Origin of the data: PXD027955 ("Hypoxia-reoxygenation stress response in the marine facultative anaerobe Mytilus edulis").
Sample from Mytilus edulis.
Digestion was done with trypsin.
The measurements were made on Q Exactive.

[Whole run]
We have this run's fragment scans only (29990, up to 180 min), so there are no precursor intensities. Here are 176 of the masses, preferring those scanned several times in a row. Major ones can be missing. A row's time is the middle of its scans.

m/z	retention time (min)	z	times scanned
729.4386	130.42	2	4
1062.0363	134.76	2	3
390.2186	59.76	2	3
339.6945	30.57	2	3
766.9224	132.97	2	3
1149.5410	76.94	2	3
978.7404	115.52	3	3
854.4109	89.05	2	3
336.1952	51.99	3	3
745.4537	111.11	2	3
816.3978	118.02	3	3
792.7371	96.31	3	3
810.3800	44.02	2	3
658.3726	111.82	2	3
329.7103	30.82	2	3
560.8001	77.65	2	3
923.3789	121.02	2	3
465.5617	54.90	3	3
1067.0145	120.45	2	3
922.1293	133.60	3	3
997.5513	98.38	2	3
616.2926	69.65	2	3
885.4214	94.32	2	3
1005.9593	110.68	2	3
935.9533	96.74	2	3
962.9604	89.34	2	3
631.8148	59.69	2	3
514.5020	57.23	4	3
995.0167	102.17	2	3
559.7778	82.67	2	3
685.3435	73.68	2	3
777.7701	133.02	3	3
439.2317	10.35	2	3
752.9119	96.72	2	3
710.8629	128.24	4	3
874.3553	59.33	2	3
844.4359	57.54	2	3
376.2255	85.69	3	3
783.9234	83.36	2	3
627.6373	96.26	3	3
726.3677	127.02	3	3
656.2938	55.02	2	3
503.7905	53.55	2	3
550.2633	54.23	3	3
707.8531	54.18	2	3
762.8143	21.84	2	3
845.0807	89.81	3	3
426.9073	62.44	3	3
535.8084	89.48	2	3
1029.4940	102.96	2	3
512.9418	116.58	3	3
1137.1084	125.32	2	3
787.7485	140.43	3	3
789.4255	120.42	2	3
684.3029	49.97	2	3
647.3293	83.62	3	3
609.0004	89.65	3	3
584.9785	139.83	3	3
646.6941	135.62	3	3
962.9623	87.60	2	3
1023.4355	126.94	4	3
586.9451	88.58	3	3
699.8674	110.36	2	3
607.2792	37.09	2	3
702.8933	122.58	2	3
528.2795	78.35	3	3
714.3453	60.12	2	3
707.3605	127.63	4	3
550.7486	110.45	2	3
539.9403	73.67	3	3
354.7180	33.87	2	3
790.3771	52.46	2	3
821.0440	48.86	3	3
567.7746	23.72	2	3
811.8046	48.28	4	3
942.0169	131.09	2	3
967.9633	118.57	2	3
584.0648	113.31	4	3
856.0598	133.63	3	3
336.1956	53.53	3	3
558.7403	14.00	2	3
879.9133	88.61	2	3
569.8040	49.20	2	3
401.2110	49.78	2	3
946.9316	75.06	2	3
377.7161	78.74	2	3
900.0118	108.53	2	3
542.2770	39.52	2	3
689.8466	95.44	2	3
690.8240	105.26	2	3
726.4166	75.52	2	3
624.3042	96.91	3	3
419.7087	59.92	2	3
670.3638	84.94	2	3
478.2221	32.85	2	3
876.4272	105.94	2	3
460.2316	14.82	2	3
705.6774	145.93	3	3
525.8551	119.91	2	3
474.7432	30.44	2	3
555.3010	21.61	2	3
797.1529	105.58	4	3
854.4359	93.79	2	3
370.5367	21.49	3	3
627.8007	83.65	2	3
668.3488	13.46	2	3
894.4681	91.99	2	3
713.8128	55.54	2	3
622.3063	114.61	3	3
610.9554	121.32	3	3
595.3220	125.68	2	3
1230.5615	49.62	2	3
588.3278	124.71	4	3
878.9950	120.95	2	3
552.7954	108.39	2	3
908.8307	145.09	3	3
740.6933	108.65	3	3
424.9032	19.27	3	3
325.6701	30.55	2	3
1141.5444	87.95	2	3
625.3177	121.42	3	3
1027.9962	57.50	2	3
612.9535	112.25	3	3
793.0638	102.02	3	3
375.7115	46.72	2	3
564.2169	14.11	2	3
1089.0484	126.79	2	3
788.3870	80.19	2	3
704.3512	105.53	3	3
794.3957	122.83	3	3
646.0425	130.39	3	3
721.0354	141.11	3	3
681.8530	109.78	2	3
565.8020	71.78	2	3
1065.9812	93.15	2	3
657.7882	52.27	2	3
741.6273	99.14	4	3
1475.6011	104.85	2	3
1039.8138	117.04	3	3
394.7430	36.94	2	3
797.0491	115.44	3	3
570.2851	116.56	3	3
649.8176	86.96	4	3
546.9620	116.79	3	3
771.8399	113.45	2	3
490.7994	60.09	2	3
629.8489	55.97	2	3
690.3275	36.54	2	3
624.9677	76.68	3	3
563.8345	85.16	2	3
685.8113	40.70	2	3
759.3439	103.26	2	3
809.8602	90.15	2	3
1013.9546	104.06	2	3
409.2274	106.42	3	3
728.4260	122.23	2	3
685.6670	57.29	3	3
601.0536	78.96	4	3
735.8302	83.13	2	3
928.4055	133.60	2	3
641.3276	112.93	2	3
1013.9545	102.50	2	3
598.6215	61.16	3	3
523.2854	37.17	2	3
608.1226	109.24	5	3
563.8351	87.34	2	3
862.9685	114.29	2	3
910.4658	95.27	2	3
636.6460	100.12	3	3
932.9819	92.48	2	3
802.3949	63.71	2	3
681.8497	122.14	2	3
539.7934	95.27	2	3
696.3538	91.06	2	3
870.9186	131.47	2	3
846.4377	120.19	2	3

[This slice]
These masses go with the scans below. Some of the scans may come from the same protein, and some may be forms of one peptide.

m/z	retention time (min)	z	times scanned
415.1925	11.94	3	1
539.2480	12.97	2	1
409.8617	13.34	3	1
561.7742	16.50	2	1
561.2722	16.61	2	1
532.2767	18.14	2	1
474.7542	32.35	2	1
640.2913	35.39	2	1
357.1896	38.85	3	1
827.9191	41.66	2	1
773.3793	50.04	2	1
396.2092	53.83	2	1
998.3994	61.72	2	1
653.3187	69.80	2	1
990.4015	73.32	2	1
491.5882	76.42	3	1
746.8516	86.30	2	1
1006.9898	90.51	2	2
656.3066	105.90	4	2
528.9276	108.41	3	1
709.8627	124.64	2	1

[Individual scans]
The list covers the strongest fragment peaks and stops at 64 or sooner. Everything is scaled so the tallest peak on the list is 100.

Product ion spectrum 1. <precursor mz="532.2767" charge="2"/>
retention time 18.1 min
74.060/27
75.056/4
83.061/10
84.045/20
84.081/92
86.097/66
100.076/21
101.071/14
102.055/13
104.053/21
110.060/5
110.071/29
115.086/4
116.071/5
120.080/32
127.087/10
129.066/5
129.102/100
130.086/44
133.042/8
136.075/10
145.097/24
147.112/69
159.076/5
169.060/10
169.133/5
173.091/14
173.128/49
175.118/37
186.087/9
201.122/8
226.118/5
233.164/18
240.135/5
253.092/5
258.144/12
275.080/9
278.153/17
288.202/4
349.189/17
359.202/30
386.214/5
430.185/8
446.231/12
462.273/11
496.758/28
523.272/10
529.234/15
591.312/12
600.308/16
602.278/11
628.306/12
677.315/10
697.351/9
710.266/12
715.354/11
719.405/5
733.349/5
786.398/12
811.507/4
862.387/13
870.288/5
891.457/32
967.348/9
Suggested sequence: ATGDKEIAMK [0.99]
Source protein: Uncharacterized protein (MEDL_47722, A0A8S3TN38)
Peak annotations:
74.060	Imm-T
84.045	Imm-E-H2O
84.081	Imm-K-NH3
86.097	Imm-L/I
102.055	Imm-E
104.053	Imm-M
129.102	y1-H2O
130.086	y1-NH3
145.097	a2
147.112	y1
173.091	b2
278.153	y2
349.189	y3
446.231	y8^2+
462.273	y4
496.758	y9^2+
523.272	parent-H2O^2+
591.312	y5
602.278	b6
697.351	b7-H2O
715.354	b7
719.405	y6
786.398	b8
891.457	y8

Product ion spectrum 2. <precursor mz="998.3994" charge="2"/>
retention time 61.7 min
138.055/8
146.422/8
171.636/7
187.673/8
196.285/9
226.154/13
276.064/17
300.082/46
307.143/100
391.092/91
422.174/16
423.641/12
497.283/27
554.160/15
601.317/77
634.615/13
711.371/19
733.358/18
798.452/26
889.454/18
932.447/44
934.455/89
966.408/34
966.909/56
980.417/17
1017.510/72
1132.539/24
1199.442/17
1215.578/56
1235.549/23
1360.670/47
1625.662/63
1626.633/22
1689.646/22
Suggested sequence: DC(+57.02)DYYM(+15.99)DQRPTIDC(+57.02)K [0.99]
Source protein: Uncharacterized protein (MEDL_47722, A0A8S3TN38)
Peak annotations:
276.064	b2
307.143	y2
391.092	b3
422.174	y3
554.160	b4
733.358	y6
889.454	y7
1017.510	y8
1132.539	y9
1199.442	b9-CH4SO
1215.578	y10-CH4SO
1625.662	b13-CH4SO
1689.646	b13

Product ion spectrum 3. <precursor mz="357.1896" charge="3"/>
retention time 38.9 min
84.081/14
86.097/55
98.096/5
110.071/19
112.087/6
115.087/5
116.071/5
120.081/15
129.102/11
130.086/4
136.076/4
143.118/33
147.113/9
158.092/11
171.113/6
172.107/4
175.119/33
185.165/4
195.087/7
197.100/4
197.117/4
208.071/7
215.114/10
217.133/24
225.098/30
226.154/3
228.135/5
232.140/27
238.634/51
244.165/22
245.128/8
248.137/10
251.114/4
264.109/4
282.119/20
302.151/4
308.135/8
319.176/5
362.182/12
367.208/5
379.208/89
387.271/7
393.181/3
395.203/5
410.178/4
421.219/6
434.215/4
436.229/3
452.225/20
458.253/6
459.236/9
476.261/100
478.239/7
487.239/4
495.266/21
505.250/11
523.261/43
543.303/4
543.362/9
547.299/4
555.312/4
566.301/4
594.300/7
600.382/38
Suggested sequence: SHGLGAAPFGR [0.99]
Source protein: Uncharacterized protein (MEDL_47722, A0A8S3TN38)
Peak annotations:
86.097	Imm-L/I
110.071	Imm-H
112.087	Imm-R-NH3
120.081	Imm-F
143.118	int(GL-CO)
158.092	y1-NH3
171.113	int(GL)
175.119	y1
195.087	int(HG)
215.114	y2-NH3
217.133	int(PF-CO)
225.098	b2
228.135	int(GLG)
232.140	y2
238.634	y4^2+
245.128	int(PF)
264.109	b3-H2O
282.119	b3
302.151	int(PFG)
362.182	y3-NH3
367.208	a4
379.208	y3
395.203	b4
434.215	b5-H2O
452.225	b5
458.253	y4-H2O
459.236	y4-NH3
476.261	y4
495.266	a6
505.250	b6-H2O
523.261	b6
547.299	y5
566.301	a7
594.300	b7

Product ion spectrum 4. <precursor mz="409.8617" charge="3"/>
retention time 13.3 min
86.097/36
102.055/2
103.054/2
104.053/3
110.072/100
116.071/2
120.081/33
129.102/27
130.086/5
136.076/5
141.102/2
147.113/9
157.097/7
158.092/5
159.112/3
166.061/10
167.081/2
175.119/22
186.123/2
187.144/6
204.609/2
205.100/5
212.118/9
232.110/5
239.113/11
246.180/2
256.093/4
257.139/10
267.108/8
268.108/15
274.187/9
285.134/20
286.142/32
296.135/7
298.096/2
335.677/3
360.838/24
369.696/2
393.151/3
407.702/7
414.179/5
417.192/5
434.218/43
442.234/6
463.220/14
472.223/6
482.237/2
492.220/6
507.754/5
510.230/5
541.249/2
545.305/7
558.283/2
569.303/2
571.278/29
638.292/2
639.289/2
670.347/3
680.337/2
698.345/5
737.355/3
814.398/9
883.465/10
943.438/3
Suggested sequence: FHEGSVHC(+57.02)VR [0.99]
Source protein: Uncharacterized protein (MEDL_47722, A0A8S3TN38)
Peak annotations:
102.055	Imm-E
110.072	Imm-H
120.081	Imm-F
158.092	y1-NH3
175.119	y1
239.113	int(HE-CO)
257.139	a2
267.108	int(HE)
274.187	y2
285.134	b2
286.142	y4^2+
298.096	int(HC(+57.02))
335.677	y5^2+
360.838	y9^3+
407.702	y7^2+
414.179	b3
417.192	y3-NH3
434.218	y3
463.220	y8-H2O^2+
472.223	y8^2+
571.278	y4
639.289	b6-H2O
670.347	y5
814.398	y7
943.438	y8

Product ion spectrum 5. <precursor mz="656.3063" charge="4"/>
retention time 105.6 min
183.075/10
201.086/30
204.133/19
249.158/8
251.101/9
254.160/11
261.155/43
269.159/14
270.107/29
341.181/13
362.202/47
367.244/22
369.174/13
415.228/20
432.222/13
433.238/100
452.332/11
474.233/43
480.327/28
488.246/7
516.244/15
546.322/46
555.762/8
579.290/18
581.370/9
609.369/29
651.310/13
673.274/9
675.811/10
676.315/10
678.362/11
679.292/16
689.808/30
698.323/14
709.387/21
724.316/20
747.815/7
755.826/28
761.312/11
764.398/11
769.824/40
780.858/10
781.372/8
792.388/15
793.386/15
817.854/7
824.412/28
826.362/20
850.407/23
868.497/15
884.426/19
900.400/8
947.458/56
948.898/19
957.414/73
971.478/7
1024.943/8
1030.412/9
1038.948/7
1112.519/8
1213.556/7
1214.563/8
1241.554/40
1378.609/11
Suggested sequence: RPLLEC(+57.02)DNNEHC(+57.02)LFDYIATGGK [0.99]
Source protein: Uncharacterized protein (MEDL_47722, A0A8S3TN38)
Peak annotations:
204.133	y2
254.160	b2
261.155	y3
362.202	y4
367.244	b3
415.228	y5-H2O
433.238	y5
452.332	a4
480.327	b4
516.244	int(LLEC(+57.02))
546.322	y6
581.370	a5
609.369	b5
689.808	b11^2+
709.387	y7
761.312	b12-NH3^2+
769.824	b12^2+
817.854	b13-NH3^2+
824.412	y8
826.362	b13^2+
884.426	b7
948.898	b15-NH3^2+
957.414	b15^2+
971.478	y9
1038.948	b16^2+
1112.519	b9
1213.556	a10
1214.563	a10 13C
1241.554	b10
1378.609	b11

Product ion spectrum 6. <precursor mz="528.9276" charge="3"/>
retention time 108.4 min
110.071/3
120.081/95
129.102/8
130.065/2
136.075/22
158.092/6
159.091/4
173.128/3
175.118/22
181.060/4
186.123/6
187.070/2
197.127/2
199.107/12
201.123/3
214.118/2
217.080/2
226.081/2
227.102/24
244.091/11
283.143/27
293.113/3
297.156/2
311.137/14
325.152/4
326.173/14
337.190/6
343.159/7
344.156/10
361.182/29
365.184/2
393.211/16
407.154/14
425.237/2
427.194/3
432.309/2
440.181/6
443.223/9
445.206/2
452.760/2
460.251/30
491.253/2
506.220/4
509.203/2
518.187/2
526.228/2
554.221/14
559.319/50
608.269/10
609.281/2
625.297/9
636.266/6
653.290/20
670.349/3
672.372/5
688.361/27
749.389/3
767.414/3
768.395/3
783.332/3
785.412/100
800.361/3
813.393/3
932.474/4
Suggested sequence: FYENVFPEVVGER [0.99]
Source protein: Uncharacterized protein (MEDL_47722, A0A8S3TN38)
Peak annotations:
120.081	Imm-F
136.075	Imm-Y
158.092	y1-NH3
175.118	y1
186.123	int(NV-CO)
187.070	int(GE)
199.107	int(PE-CO)
214.118	int(NV)
226.081	int(EN-H2O)
227.102	int(PE)
244.091	int(EN)
283.143	a2
293.113	int(YE)
311.137	b2
325.152	int(ENV-H2O)
326.173	int(PEV)
343.159	int(ENV)
344.156	y3-NH3
361.182	y3
393.211	y7^2+
407.154	int(YEN)
425.237	int(PEVV)
440.181	b3
443.223	y4-NH3
460.251	y4
506.220	int(YENV)
526.228	a4
554.221	b4
559.319	y5
625.297	a5
636.266	b5-NH3
653.290	b5
670.349	y6-H2O
688.361	y6
783.332	b6-NH3
785.412	y7
800.361	b6
932.474	y8

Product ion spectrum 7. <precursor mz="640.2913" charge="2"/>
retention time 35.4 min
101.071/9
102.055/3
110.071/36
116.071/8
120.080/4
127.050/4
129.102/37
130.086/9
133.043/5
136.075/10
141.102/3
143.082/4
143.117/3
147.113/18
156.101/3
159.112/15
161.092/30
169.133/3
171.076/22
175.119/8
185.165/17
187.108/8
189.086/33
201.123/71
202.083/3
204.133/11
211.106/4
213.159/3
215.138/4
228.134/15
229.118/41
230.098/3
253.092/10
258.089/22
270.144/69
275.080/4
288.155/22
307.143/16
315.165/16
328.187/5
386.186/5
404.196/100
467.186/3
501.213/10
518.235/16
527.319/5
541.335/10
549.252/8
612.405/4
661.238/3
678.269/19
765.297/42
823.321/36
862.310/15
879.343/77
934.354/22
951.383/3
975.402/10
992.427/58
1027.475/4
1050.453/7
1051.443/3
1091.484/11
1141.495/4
Suggested sequence: TSVLNSC(+57.02)NPC(+57.02)K [0.99]
Source protein: Uncharacterized protein (MEDL_47722, A0A8S3TN38)
Peak annotations:
129.102	y1-H2O
130.086	y1-NH3
133.043	Imm-C(cam)
147.113	y1
159.112	int(SV-CO)
161.092	a2
171.076	b2-H2O
185.165	int(VL-CO)
187.108	int(SV)
189.086	b2
202.083	int(NS)
213.159	int(VL)
228.134	int(LN)
258.089	int(PC(+57.02))
270.144	b3-H2O
275.080	int(C(+57.02)N)
288.155	b3
307.143	y2
315.165	int(LNS)
386.186	y3-H2O
404.196	y3
501.213	y4-NH3
518.235	y4
661.238	y5-NH3
678.269	y5
765.297	y6
862.310	y7-NH3
879.343	y7
975.402	y8-NH3
992.427	y8
1091.484	y9

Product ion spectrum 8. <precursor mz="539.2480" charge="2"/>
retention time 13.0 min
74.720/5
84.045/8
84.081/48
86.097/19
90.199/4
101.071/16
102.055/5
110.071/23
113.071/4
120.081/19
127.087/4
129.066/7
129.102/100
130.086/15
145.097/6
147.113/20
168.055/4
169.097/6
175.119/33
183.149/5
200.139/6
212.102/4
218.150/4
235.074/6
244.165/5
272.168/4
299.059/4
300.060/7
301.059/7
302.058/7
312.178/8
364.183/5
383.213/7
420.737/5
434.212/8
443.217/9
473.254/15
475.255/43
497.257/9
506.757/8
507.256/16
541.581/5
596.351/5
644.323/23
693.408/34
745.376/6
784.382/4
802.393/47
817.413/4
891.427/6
Suggested sequence: GAM(+15.99)GTFNAHR [0.99]
Source protein: Uncharacterized protein (MEDL_28407, A0A8S3S0H1)
Peak annotations:
101.071	a2
110.071	Imm-H
120.081	Imm-F
129.066	b2
175.119	y1
212.102	b3-CH4SO
312.178	y2
364.183	y6-H2O^2+
383.213	y3
497.257	y4
644.323	y5
745.376	y6
784.382	y7-H2O
802.393	y7

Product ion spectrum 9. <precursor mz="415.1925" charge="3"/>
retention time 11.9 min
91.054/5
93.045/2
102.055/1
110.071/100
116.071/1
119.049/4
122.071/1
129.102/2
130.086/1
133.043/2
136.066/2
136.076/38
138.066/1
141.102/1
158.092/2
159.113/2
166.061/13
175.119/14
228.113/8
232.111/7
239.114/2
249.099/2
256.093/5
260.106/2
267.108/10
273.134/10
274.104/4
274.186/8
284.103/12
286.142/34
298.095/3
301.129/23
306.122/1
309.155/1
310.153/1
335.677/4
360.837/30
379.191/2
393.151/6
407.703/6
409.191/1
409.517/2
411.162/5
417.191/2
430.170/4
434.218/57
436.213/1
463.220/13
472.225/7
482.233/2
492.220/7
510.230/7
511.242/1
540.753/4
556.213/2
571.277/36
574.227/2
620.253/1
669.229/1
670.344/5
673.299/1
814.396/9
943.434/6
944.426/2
Suggested sequence: YHEGSVHC(+57.02)VR [0.99]
Source protein: Uncharacterized protein (MEDL_47722, A0A8S3TN38)
Peak annotations:
102.055	Imm-E
110.071	Imm-H
133.043	Imm-C(cam)
136.076	Imm-Y
158.092	y1-NH3
175.119	y1
232.111	int(C(+57.02)V-CO)
239.114	int(HE-CO)
249.099	int(HE-H2O)
256.093	int(EGS-H2O)
260.106	int(C(+57.02)V)
267.108	int(HE)
273.134	a2
274.104	int(EGS)
274.186	y2
286.142	y4^2+
298.095	int(HC(+57.02))
301.129	b2
335.677	y5^2+
360.837	y9^3+
379.191	y6^2+
407.703	y7^2+
409.191	parent-H2O^3+
409.517	parent-NH3^3+
411.162	int(HEGS)
417.191	y3-NH3
430.170	b3
434.218	y3
463.220	y8-H2O^2+
472.225	y8^2+
540.753	y9^2+
556.213	b5-H2O
571.277	y4
574.227	b5
670.344	y5
673.299	b6
814.396	y7
943.434	y8

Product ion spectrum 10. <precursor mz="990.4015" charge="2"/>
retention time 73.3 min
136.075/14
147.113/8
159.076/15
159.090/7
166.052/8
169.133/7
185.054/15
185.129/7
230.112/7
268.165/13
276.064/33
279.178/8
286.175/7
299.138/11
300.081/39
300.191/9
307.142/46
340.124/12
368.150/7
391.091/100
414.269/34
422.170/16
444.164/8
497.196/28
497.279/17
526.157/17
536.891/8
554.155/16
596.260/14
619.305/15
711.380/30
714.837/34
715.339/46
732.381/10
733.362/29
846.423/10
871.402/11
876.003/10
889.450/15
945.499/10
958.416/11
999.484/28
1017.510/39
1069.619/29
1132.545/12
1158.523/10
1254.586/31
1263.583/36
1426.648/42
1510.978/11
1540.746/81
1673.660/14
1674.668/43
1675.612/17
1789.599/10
Against scan 2, this peptide measures about 16.00 Da lighter. Shared peaks include that scan's b3, b4, y2, y3, y6, y7, y8 and y9. Moved by the same mass: scan 2's b13 to 1673.660.
Suggested sequence: DC(+57.02)DYYMDQRPTIDC(+57.02)K [0.99]
Source protein: Uncharacterized protein (MEDL_47722, A0A8S3TN38)
Peak annotations:
136.075	Imm-Y
147.113	y1
276.064	b2
307.142	y2
391.091	b3
422.170	y3
526.157	a4
554.155	b4
715.339	y6-H2O
733.362	y6
889.450	y7
1017.510	y8
1132.545	y9
1263.583	y10
1426.648	y11
1673.660	b13

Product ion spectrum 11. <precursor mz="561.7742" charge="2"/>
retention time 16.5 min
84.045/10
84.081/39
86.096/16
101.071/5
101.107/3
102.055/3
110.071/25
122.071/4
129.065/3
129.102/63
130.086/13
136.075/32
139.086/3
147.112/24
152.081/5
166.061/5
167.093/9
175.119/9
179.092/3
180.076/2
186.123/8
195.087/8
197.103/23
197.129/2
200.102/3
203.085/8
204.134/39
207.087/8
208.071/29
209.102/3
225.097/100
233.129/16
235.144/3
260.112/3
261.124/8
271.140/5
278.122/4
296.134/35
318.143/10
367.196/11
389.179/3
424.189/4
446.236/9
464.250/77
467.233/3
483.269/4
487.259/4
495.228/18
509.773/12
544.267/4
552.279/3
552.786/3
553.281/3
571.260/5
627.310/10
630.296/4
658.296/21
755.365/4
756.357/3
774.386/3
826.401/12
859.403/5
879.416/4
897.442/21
Suggested sequence: SHAAGAYPYGK isolated at M+1 [0.99]
Source protein: Uncharacterized protein (MEDL_47722, A0A8S3TN38)
Peak annotations:
84.081	Imm-K-NH3
101.071	int(AG-CO)
101.107	Imm-K
110.071	Imm-H
129.065	int(AG)
129.102	y1-H2O
130.086	y1-NH3
136.075	Imm-Y
147.112	y1
186.123	y2-H2O
197.103	a2
200.102	int(AAG)
204.134	y2
207.087	b2-H2O
209.102	int(HA)
225.097	b2
233.129	int(YP-CO)
261.124	int(YP)
271.140	int(AAGA)
278.122	b3-H2O
296.134	b3
318.143	int(PYG)
367.196	y3
389.179	int(GAYP)
424.189	b5
446.236	y4-H2O
464.250	y4
467.233	a6
495.228	b6
627.310	y5
630.296	a7
658.296	b7
755.365	y7
826.401	y8
897.442	y9

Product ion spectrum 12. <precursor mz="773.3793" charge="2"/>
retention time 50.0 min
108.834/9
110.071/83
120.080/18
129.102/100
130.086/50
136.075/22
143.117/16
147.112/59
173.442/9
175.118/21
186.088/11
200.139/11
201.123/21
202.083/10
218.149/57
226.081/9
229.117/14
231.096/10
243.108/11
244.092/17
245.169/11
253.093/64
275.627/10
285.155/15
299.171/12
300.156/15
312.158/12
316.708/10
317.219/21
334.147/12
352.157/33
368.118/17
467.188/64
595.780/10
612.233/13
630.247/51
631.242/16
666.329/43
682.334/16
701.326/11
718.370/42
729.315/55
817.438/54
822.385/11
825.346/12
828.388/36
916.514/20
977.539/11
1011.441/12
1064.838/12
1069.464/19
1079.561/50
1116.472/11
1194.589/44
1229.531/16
Suggested sequence: VDHDYVVNSAEVAK [0.99]
Source protein: HTATIP2 (MEDL_58810, A0A8S3US28)
Peak annotations:
110.071	Imm-H
129.102	y1-H2O
130.086	y1-NH3
136.075	Imm-Y
147.112	y1
200.139	y2-H2O
201.123	y2-NH3
202.083	int(NS)
218.149	y2
229.117	int(EV)
253.093	int(DH)
300.156	int(AEV)
317.219	y3
334.147	b3-H2O
352.157	b3
368.118	int(DHD)
467.188	b4
612.233	b5-H2O
630.247	b5
666.329	y12^2+
701.326	a6
718.370	y7
729.315	b6
817.438	y8
828.388	b7
916.514	y9
1011.441	b9-H2O
1079.561	y10
1194.589	y11
1229.531	b11

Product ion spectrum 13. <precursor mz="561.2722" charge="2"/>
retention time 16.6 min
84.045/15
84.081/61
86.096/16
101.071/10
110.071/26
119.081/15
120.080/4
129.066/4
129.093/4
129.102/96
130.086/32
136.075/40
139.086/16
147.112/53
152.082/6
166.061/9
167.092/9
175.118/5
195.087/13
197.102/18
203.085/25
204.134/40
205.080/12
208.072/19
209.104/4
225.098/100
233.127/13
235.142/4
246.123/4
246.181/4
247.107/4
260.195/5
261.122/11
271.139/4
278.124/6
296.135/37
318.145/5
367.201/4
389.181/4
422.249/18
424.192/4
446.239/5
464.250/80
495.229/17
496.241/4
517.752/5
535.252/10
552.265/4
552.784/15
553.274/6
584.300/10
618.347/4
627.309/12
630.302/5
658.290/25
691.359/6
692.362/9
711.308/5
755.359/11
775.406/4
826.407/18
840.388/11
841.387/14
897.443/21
Suggested sequence: SHAAGAYPYGK [0.99]
Source protein: Uncharacterized protein (MEDL_47722, A0A8S3TN38)
Peak annotations:
84.081	Imm-K-NH3
101.071	int(AG-CO)
110.071	Imm-H
129.066	int(AG)
129.102	y1-H2O
130.086	y1-NH3
136.075	Imm-Y
147.112	y1
197.102	a2
204.134	y2
209.104	int(HA)
225.098	b2
233.127	int(YP-CO)
261.122	int(YP)
271.139	int(AAGA)
278.124	b3-H2O
296.135	b3
318.145	int(PYG)
367.201	y3
389.181	int(GAYP)
424.192	b5
446.239	y4-H2O
464.250	y4
495.229	b6
517.752	y10^2+
552.265	parent-H2O^2+
627.309	y5
630.302	a7
658.290	b7
826.407	y8
897.443	y9

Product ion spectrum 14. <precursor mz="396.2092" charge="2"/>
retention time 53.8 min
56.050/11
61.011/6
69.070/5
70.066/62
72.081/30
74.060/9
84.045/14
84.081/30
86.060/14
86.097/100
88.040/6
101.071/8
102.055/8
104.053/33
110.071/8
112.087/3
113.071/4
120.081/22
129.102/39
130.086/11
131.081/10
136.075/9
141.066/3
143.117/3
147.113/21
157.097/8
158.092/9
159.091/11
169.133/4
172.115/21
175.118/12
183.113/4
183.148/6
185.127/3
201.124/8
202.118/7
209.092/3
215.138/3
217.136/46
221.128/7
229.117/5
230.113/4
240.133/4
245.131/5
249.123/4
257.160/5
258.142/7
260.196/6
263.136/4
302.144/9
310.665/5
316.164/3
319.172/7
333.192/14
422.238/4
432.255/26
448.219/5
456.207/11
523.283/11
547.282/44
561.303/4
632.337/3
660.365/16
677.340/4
Suggested sequence: MLDISGR [0.99]
Source protein: Uncharacterized protein (MEDL_47722, A0A8S3TN38)
Peak annotations:
86.097	Imm-L/I
88.040	Imm-D
104.053	Imm-M
112.087	Imm-R-NH3
158.092	y1-NH3
175.118	y1
217.136	a2
240.133	int(ISG-H2O)
245.131	b2
258.142	int(ISG)
302.144	y3-NH3
319.172	y3
432.255	y4
547.282	y5
660.365	y6

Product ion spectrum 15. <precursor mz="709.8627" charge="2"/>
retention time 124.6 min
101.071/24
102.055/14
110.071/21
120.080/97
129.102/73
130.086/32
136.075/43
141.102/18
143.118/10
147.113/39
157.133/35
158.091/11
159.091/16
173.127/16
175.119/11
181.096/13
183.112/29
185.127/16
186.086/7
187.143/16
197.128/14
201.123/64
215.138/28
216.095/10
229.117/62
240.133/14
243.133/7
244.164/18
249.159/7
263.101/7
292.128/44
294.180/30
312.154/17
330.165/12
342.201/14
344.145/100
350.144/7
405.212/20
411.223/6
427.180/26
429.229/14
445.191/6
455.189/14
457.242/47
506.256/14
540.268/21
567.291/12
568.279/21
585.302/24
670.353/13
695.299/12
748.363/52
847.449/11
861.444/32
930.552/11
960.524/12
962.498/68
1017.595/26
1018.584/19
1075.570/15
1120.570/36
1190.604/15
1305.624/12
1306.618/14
Suggested sequence: LDN(+0.98)LTLYQYFK [0.99]
Source protein: Uncharacterized protein (MEDL_47722, A0A8S3TN38)
Peak annotations:
101.071	Imm-Q
120.080	Imm-F
129.102	y1-H2O
130.086	y1-NH3
136.075	Imm-Y
147.113	y1
187.143	int(LT-CO)
197.128	int(LT-H2O)
201.123	a2
215.138	int(LT)
229.117	b2
292.128	int(YQ)
294.180	y2
312.154	int(N(+0.98)LT-H2O)
330.165	int(N(+0.98)LT)
344.145	b3
405.212	int(LYQ)
445.191	int(DN(+0.98)LT)
455.189	int(YQY)
457.242	y3
506.256	int(TLYQ)
540.268	b5-H2O
567.291	y4-H2O
568.279	y4-NH3
585.302	y4
748.363	y5
861.444	y6
1075.570	y8
1190.604	y9
1305.624	y10
1306.618	y10 13C

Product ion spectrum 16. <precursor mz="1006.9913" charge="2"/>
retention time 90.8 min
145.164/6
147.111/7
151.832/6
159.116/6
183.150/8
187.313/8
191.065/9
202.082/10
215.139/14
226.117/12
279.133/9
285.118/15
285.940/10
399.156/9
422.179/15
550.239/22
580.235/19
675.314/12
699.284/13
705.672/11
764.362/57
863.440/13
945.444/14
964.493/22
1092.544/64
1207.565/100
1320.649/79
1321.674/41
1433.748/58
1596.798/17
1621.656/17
Suggested sequence: no reliable match

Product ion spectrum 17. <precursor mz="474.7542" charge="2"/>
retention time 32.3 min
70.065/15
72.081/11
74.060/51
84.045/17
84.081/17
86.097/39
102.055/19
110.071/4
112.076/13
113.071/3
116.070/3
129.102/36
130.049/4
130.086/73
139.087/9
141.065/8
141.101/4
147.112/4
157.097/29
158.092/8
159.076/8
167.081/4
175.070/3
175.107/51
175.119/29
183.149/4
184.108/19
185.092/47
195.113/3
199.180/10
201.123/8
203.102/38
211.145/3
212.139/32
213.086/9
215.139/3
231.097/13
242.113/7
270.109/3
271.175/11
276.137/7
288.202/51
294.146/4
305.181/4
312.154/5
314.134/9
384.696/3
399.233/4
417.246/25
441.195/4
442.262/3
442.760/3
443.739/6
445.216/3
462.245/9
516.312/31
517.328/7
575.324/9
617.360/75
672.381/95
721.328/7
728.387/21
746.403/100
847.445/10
Suggested sequence: TTETVEIR [0.99]
Source protein: Uncharacterized protein (MEDL_47722, A0A8S3TN38)
Peak annotations:
72.081	Imm-V
74.060	a1
84.045	Imm-E-H2O
86.097	Imm-L/I
102.055	Imm-E
158.092	y1-NH3
175.107	a2
175.119	y1
185.092	b2-H2O
201.123	int(TV)
203.102	b2
213.086	int(TE-H2O)
231.097	int(TE)
271.175	y2-NH3
288.202	y2
314.134	b3-H2O
399.233	y3-H2O
417.246	y3
516.312	y4
617.360	y5
728.387	y6-H2O
746.403	y6
847.445	y7

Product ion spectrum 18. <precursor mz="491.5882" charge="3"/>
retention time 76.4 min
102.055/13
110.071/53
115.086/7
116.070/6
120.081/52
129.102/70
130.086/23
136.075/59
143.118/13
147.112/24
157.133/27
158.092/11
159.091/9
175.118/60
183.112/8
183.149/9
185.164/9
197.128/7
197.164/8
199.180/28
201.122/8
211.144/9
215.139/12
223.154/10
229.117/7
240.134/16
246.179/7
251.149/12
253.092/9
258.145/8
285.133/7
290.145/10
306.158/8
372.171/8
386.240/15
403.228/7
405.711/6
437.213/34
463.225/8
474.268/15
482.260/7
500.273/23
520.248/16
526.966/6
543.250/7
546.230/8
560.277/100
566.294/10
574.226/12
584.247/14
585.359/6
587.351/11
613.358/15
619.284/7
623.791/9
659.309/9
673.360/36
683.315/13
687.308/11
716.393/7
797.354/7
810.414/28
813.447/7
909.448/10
Suggested sequence: ILDSSFHLPSSNR [0.99]
Source protein: Sulfurtransferase (MEDL_7097, A0A8S3QBF6)
Peak annotations:
110.071	Imm-H
120.081	Imm-F
158.092	y1-NH3
175.118	y1
199.180	a2
405.711	y7^2+
463.225	y4
543.250	y5-NH3
560.277	y5
623.791	y11^2+
673.360	y6
810.414	y7

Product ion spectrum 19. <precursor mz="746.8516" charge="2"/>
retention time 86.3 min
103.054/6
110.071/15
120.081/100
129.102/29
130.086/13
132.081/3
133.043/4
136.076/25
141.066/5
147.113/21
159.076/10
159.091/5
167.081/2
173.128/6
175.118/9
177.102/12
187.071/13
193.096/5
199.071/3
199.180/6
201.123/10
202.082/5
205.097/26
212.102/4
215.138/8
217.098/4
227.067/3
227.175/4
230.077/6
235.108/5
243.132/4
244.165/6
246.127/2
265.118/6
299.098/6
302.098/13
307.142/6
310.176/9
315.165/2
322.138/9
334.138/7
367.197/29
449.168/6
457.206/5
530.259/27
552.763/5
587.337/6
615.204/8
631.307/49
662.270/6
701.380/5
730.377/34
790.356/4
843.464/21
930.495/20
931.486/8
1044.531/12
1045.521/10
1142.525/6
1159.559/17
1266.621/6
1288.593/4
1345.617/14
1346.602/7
Suggested sequence: FGEDNSLVTYGYK [0.99]
Source protein: Uncharacterized protein (MEDL_47722, A0A8S3TN38)
Peak annotations:
120.081	Imm-F
129.102	y1-H2O
130.086	y1-NH3
136.076	Imm-Y
147.113	y1
159.076	int(GE-CO)
173.128	int(SL-CO)
177.102	a2
187.071	int(GE)
201.123	int(SL)
202.082	int(NS)
205.097	b2
230.077	int(DN)
265.118	int(TY)
302.098	int(GED)
310.176	y2
315.165	int(NSL)
322.138	int(TYG)
334.138	b3
367.197	y3
449.168	b4
530.259	y4
631.307	y5
730.377	y6
843.464	y7
930.495	y8
1044.531	y9
1142.525	y10-NH3
1159.559	y10
1288.593	y11
1345.617	y12
1346.602	b12

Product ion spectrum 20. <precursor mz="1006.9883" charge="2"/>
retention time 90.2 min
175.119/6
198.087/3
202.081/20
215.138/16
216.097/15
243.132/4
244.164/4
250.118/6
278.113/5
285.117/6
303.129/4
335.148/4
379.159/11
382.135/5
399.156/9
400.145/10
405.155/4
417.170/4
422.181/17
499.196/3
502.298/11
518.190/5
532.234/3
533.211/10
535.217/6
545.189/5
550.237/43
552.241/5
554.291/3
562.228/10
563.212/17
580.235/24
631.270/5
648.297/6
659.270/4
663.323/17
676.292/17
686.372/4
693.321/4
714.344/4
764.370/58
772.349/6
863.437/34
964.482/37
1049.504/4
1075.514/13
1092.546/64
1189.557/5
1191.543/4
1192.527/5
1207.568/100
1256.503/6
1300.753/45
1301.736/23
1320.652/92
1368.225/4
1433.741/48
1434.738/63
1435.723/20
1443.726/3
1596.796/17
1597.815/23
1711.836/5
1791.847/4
Suggested sequence: SNTNYLLDQTVTVQSC(+71.04)R [0.70]
Source protein: Uncharacterized protein (MEDL_47722, A0A8S3TN38), if the peptide is right
Peak annotations:
175.119	y1
198.087	int(NT-H2O)
202.081	b2
216.097	int(NT)
250.118	int(NY-CO)
278.113	int(NY)
285.117	b3-H2O
303.129	b3
379.159	int(TNY)
399.156	b4-H2O
400.145	b4-NH3
417.170	b4
552.241	a5
562.228	b5-H2O
563.212	b5-NH3
580.235	b5
663.323	y5
676.292	b6-NH3
693.321	b6
764.370	y6
863.437	y7
964.482	y8
1075.514	y9-NH3
1092.546	y9
1189.557	y10-H2O
1207.568	y10
1320.652	y11
1433.741	y12
1434.738	y12 13C
1596.796	y13

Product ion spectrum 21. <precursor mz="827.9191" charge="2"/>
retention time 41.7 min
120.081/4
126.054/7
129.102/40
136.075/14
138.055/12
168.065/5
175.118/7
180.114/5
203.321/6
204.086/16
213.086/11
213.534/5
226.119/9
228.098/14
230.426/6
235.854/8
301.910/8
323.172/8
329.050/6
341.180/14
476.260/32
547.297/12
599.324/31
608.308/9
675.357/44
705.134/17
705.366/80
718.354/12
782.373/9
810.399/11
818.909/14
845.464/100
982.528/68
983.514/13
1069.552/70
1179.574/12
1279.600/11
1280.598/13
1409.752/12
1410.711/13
Against scan 3, the neutral mass is about 585.28 Da heavier. Shared peaks include scan 3's y1, y4 and y5. Shifted by that mass: scan 3's b7 to 1179.574 (b13 here).
Suggested sequence: GSTPDKSHGLGAAPFGR [0.99]
Source protein: Uncharacterized protein (MEDL_47722, A0A8S3TN38)
Peak annotations:
120.081	Imm-F
175.118	y1
213.086	int(PD)
228.098	b3-H2O
341.180	int(PDK)
476.260	y4
547.297	y5
599.324	y12^2+
675.357	y7
705.366	y14^2+
818.909	parent-H2O^2+
845.464	y9
982.528	y10
1069.552	y11
1179.574	b13

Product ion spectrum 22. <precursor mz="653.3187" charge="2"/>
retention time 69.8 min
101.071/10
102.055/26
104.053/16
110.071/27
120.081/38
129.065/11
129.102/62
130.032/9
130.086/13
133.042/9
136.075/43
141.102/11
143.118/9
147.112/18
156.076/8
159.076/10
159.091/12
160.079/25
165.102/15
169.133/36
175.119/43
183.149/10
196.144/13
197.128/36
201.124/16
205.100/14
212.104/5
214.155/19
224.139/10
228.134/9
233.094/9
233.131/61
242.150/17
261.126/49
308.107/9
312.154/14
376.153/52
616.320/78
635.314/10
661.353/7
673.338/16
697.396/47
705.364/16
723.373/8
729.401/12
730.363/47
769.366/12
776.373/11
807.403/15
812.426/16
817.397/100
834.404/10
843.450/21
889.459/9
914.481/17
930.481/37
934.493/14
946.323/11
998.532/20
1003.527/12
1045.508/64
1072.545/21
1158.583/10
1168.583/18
Suggested sequence: M(+15.99)LDISGPC(+57.02)IQR [0.99]
Source protein: Uncharacterized protein (MEDL_47722, A0A8S3TN38)
Peak annotations:
101.071	Imm-Q
104.053	Imm-M
133.042	Imm-C(cam)
175.119	y1
197.128	b2-CH4SO
233.131	a2
261.126	b2
312.154	b3-CH4SO
376.153	b3
673.338	y5
730.363	y6
817.397	y7
930.481	y8
1045.508	y9
1158.583	y10

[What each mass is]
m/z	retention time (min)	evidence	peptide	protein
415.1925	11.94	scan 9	YHEGSVHC(+57.02)VR	Uncharacterized protein (A0A8S3TN38)
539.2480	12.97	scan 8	GAM(+15.99)GTFNAHR	Uncharacterized protein (A0A8S3S0H1)
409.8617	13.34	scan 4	FHEGSVHC(+57.02)VR	Uncharacterized protein (A0A8S3TN38)
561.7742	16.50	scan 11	SHAAGAYPYGK isolated at M+1	Uncharacterized protein (A0A8S3TN38)
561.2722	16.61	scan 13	SHAAGAYPYGK	Uncharacterized protein (A0A8S3TN38)
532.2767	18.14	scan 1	ATGDKEIAMK	Uncharacterized protein (A0A8S3TN38)
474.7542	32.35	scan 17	TTETVEIR	Uncharacterized protein (A0A8S3TN38)
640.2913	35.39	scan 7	TSVLNSC(+57.02)NPC(+57.02)K	Uncharacterized protein (A0A8S3TN38)
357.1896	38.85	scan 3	SHGLGAAPFGR	Uncharacterized protein (A0A8S3TN38)
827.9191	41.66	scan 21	GSTPDKSHGLGAAPFGR	Uncharacterized protein (A0A8S3TN38)
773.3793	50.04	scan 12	VDHDYVVNSAEVAK	HTATIP2 (A0A8S3US28)
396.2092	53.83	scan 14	MLDISGR	Uncharacterized protein (A0A8S3TN38)
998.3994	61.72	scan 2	DC(+57.02)DYYM(+15.99)DQRPTIDC(+57.02)K	Uncharacterized protein (A0A8S3TN38)
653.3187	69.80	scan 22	M(+15.99)LDISGPC(+57.02)IQR	Uncharacterized protein (A0A8S3TN38)
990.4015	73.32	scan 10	DC(+57.02)DYYMDQRPTIDC(+57.02)K	Uncharacterized protein (A0A8S3TN38)
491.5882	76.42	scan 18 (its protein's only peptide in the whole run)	ILDSSFHLPSSNR	Sulfurtransferase (A0A8S3QBF6) (rests on one peptide)
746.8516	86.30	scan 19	FGEDNSLVTYGYK	Uncharacterized protein (A0A8S3TN38)
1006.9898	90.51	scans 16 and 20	SNTNYLLDQTVTVQSC(+71.04)R (uncertain)	Uncharacterized protein (A0A8S3TN38), if the peptide is right
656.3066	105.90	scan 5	RPLLEC(+57.02)DNNEHC(+57.02)LFDYIATGGK	Uncharacterized protein (A0A8S3TN38)
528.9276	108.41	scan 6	FYENVFPEVVGER	Uncharacterized protein (A0A8S3TN38)
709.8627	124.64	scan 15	LDN(+0.98)LTLYQYFK	Uncharacterized protein (A0A8S3TN38)

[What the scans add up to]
- Scans 1, 2, 3, 4, 5, 6, 7, 9, 10, 11, 13, 14, 15, 17, 19, 21 and 22: 15 peptides of Uncharacterized protein (MEDL_47722, A0A8S3TN38). These scans cover residues 298-308, 477-486, 516-532, 560-574, 625-637, 656-663, 779-789, 822-843, 1077-1087, 1192-1198, 1213-1225, 1461-1470, 1506-1516 and 1822-1831 of its 1950 residues. Scan 20 may belong here too.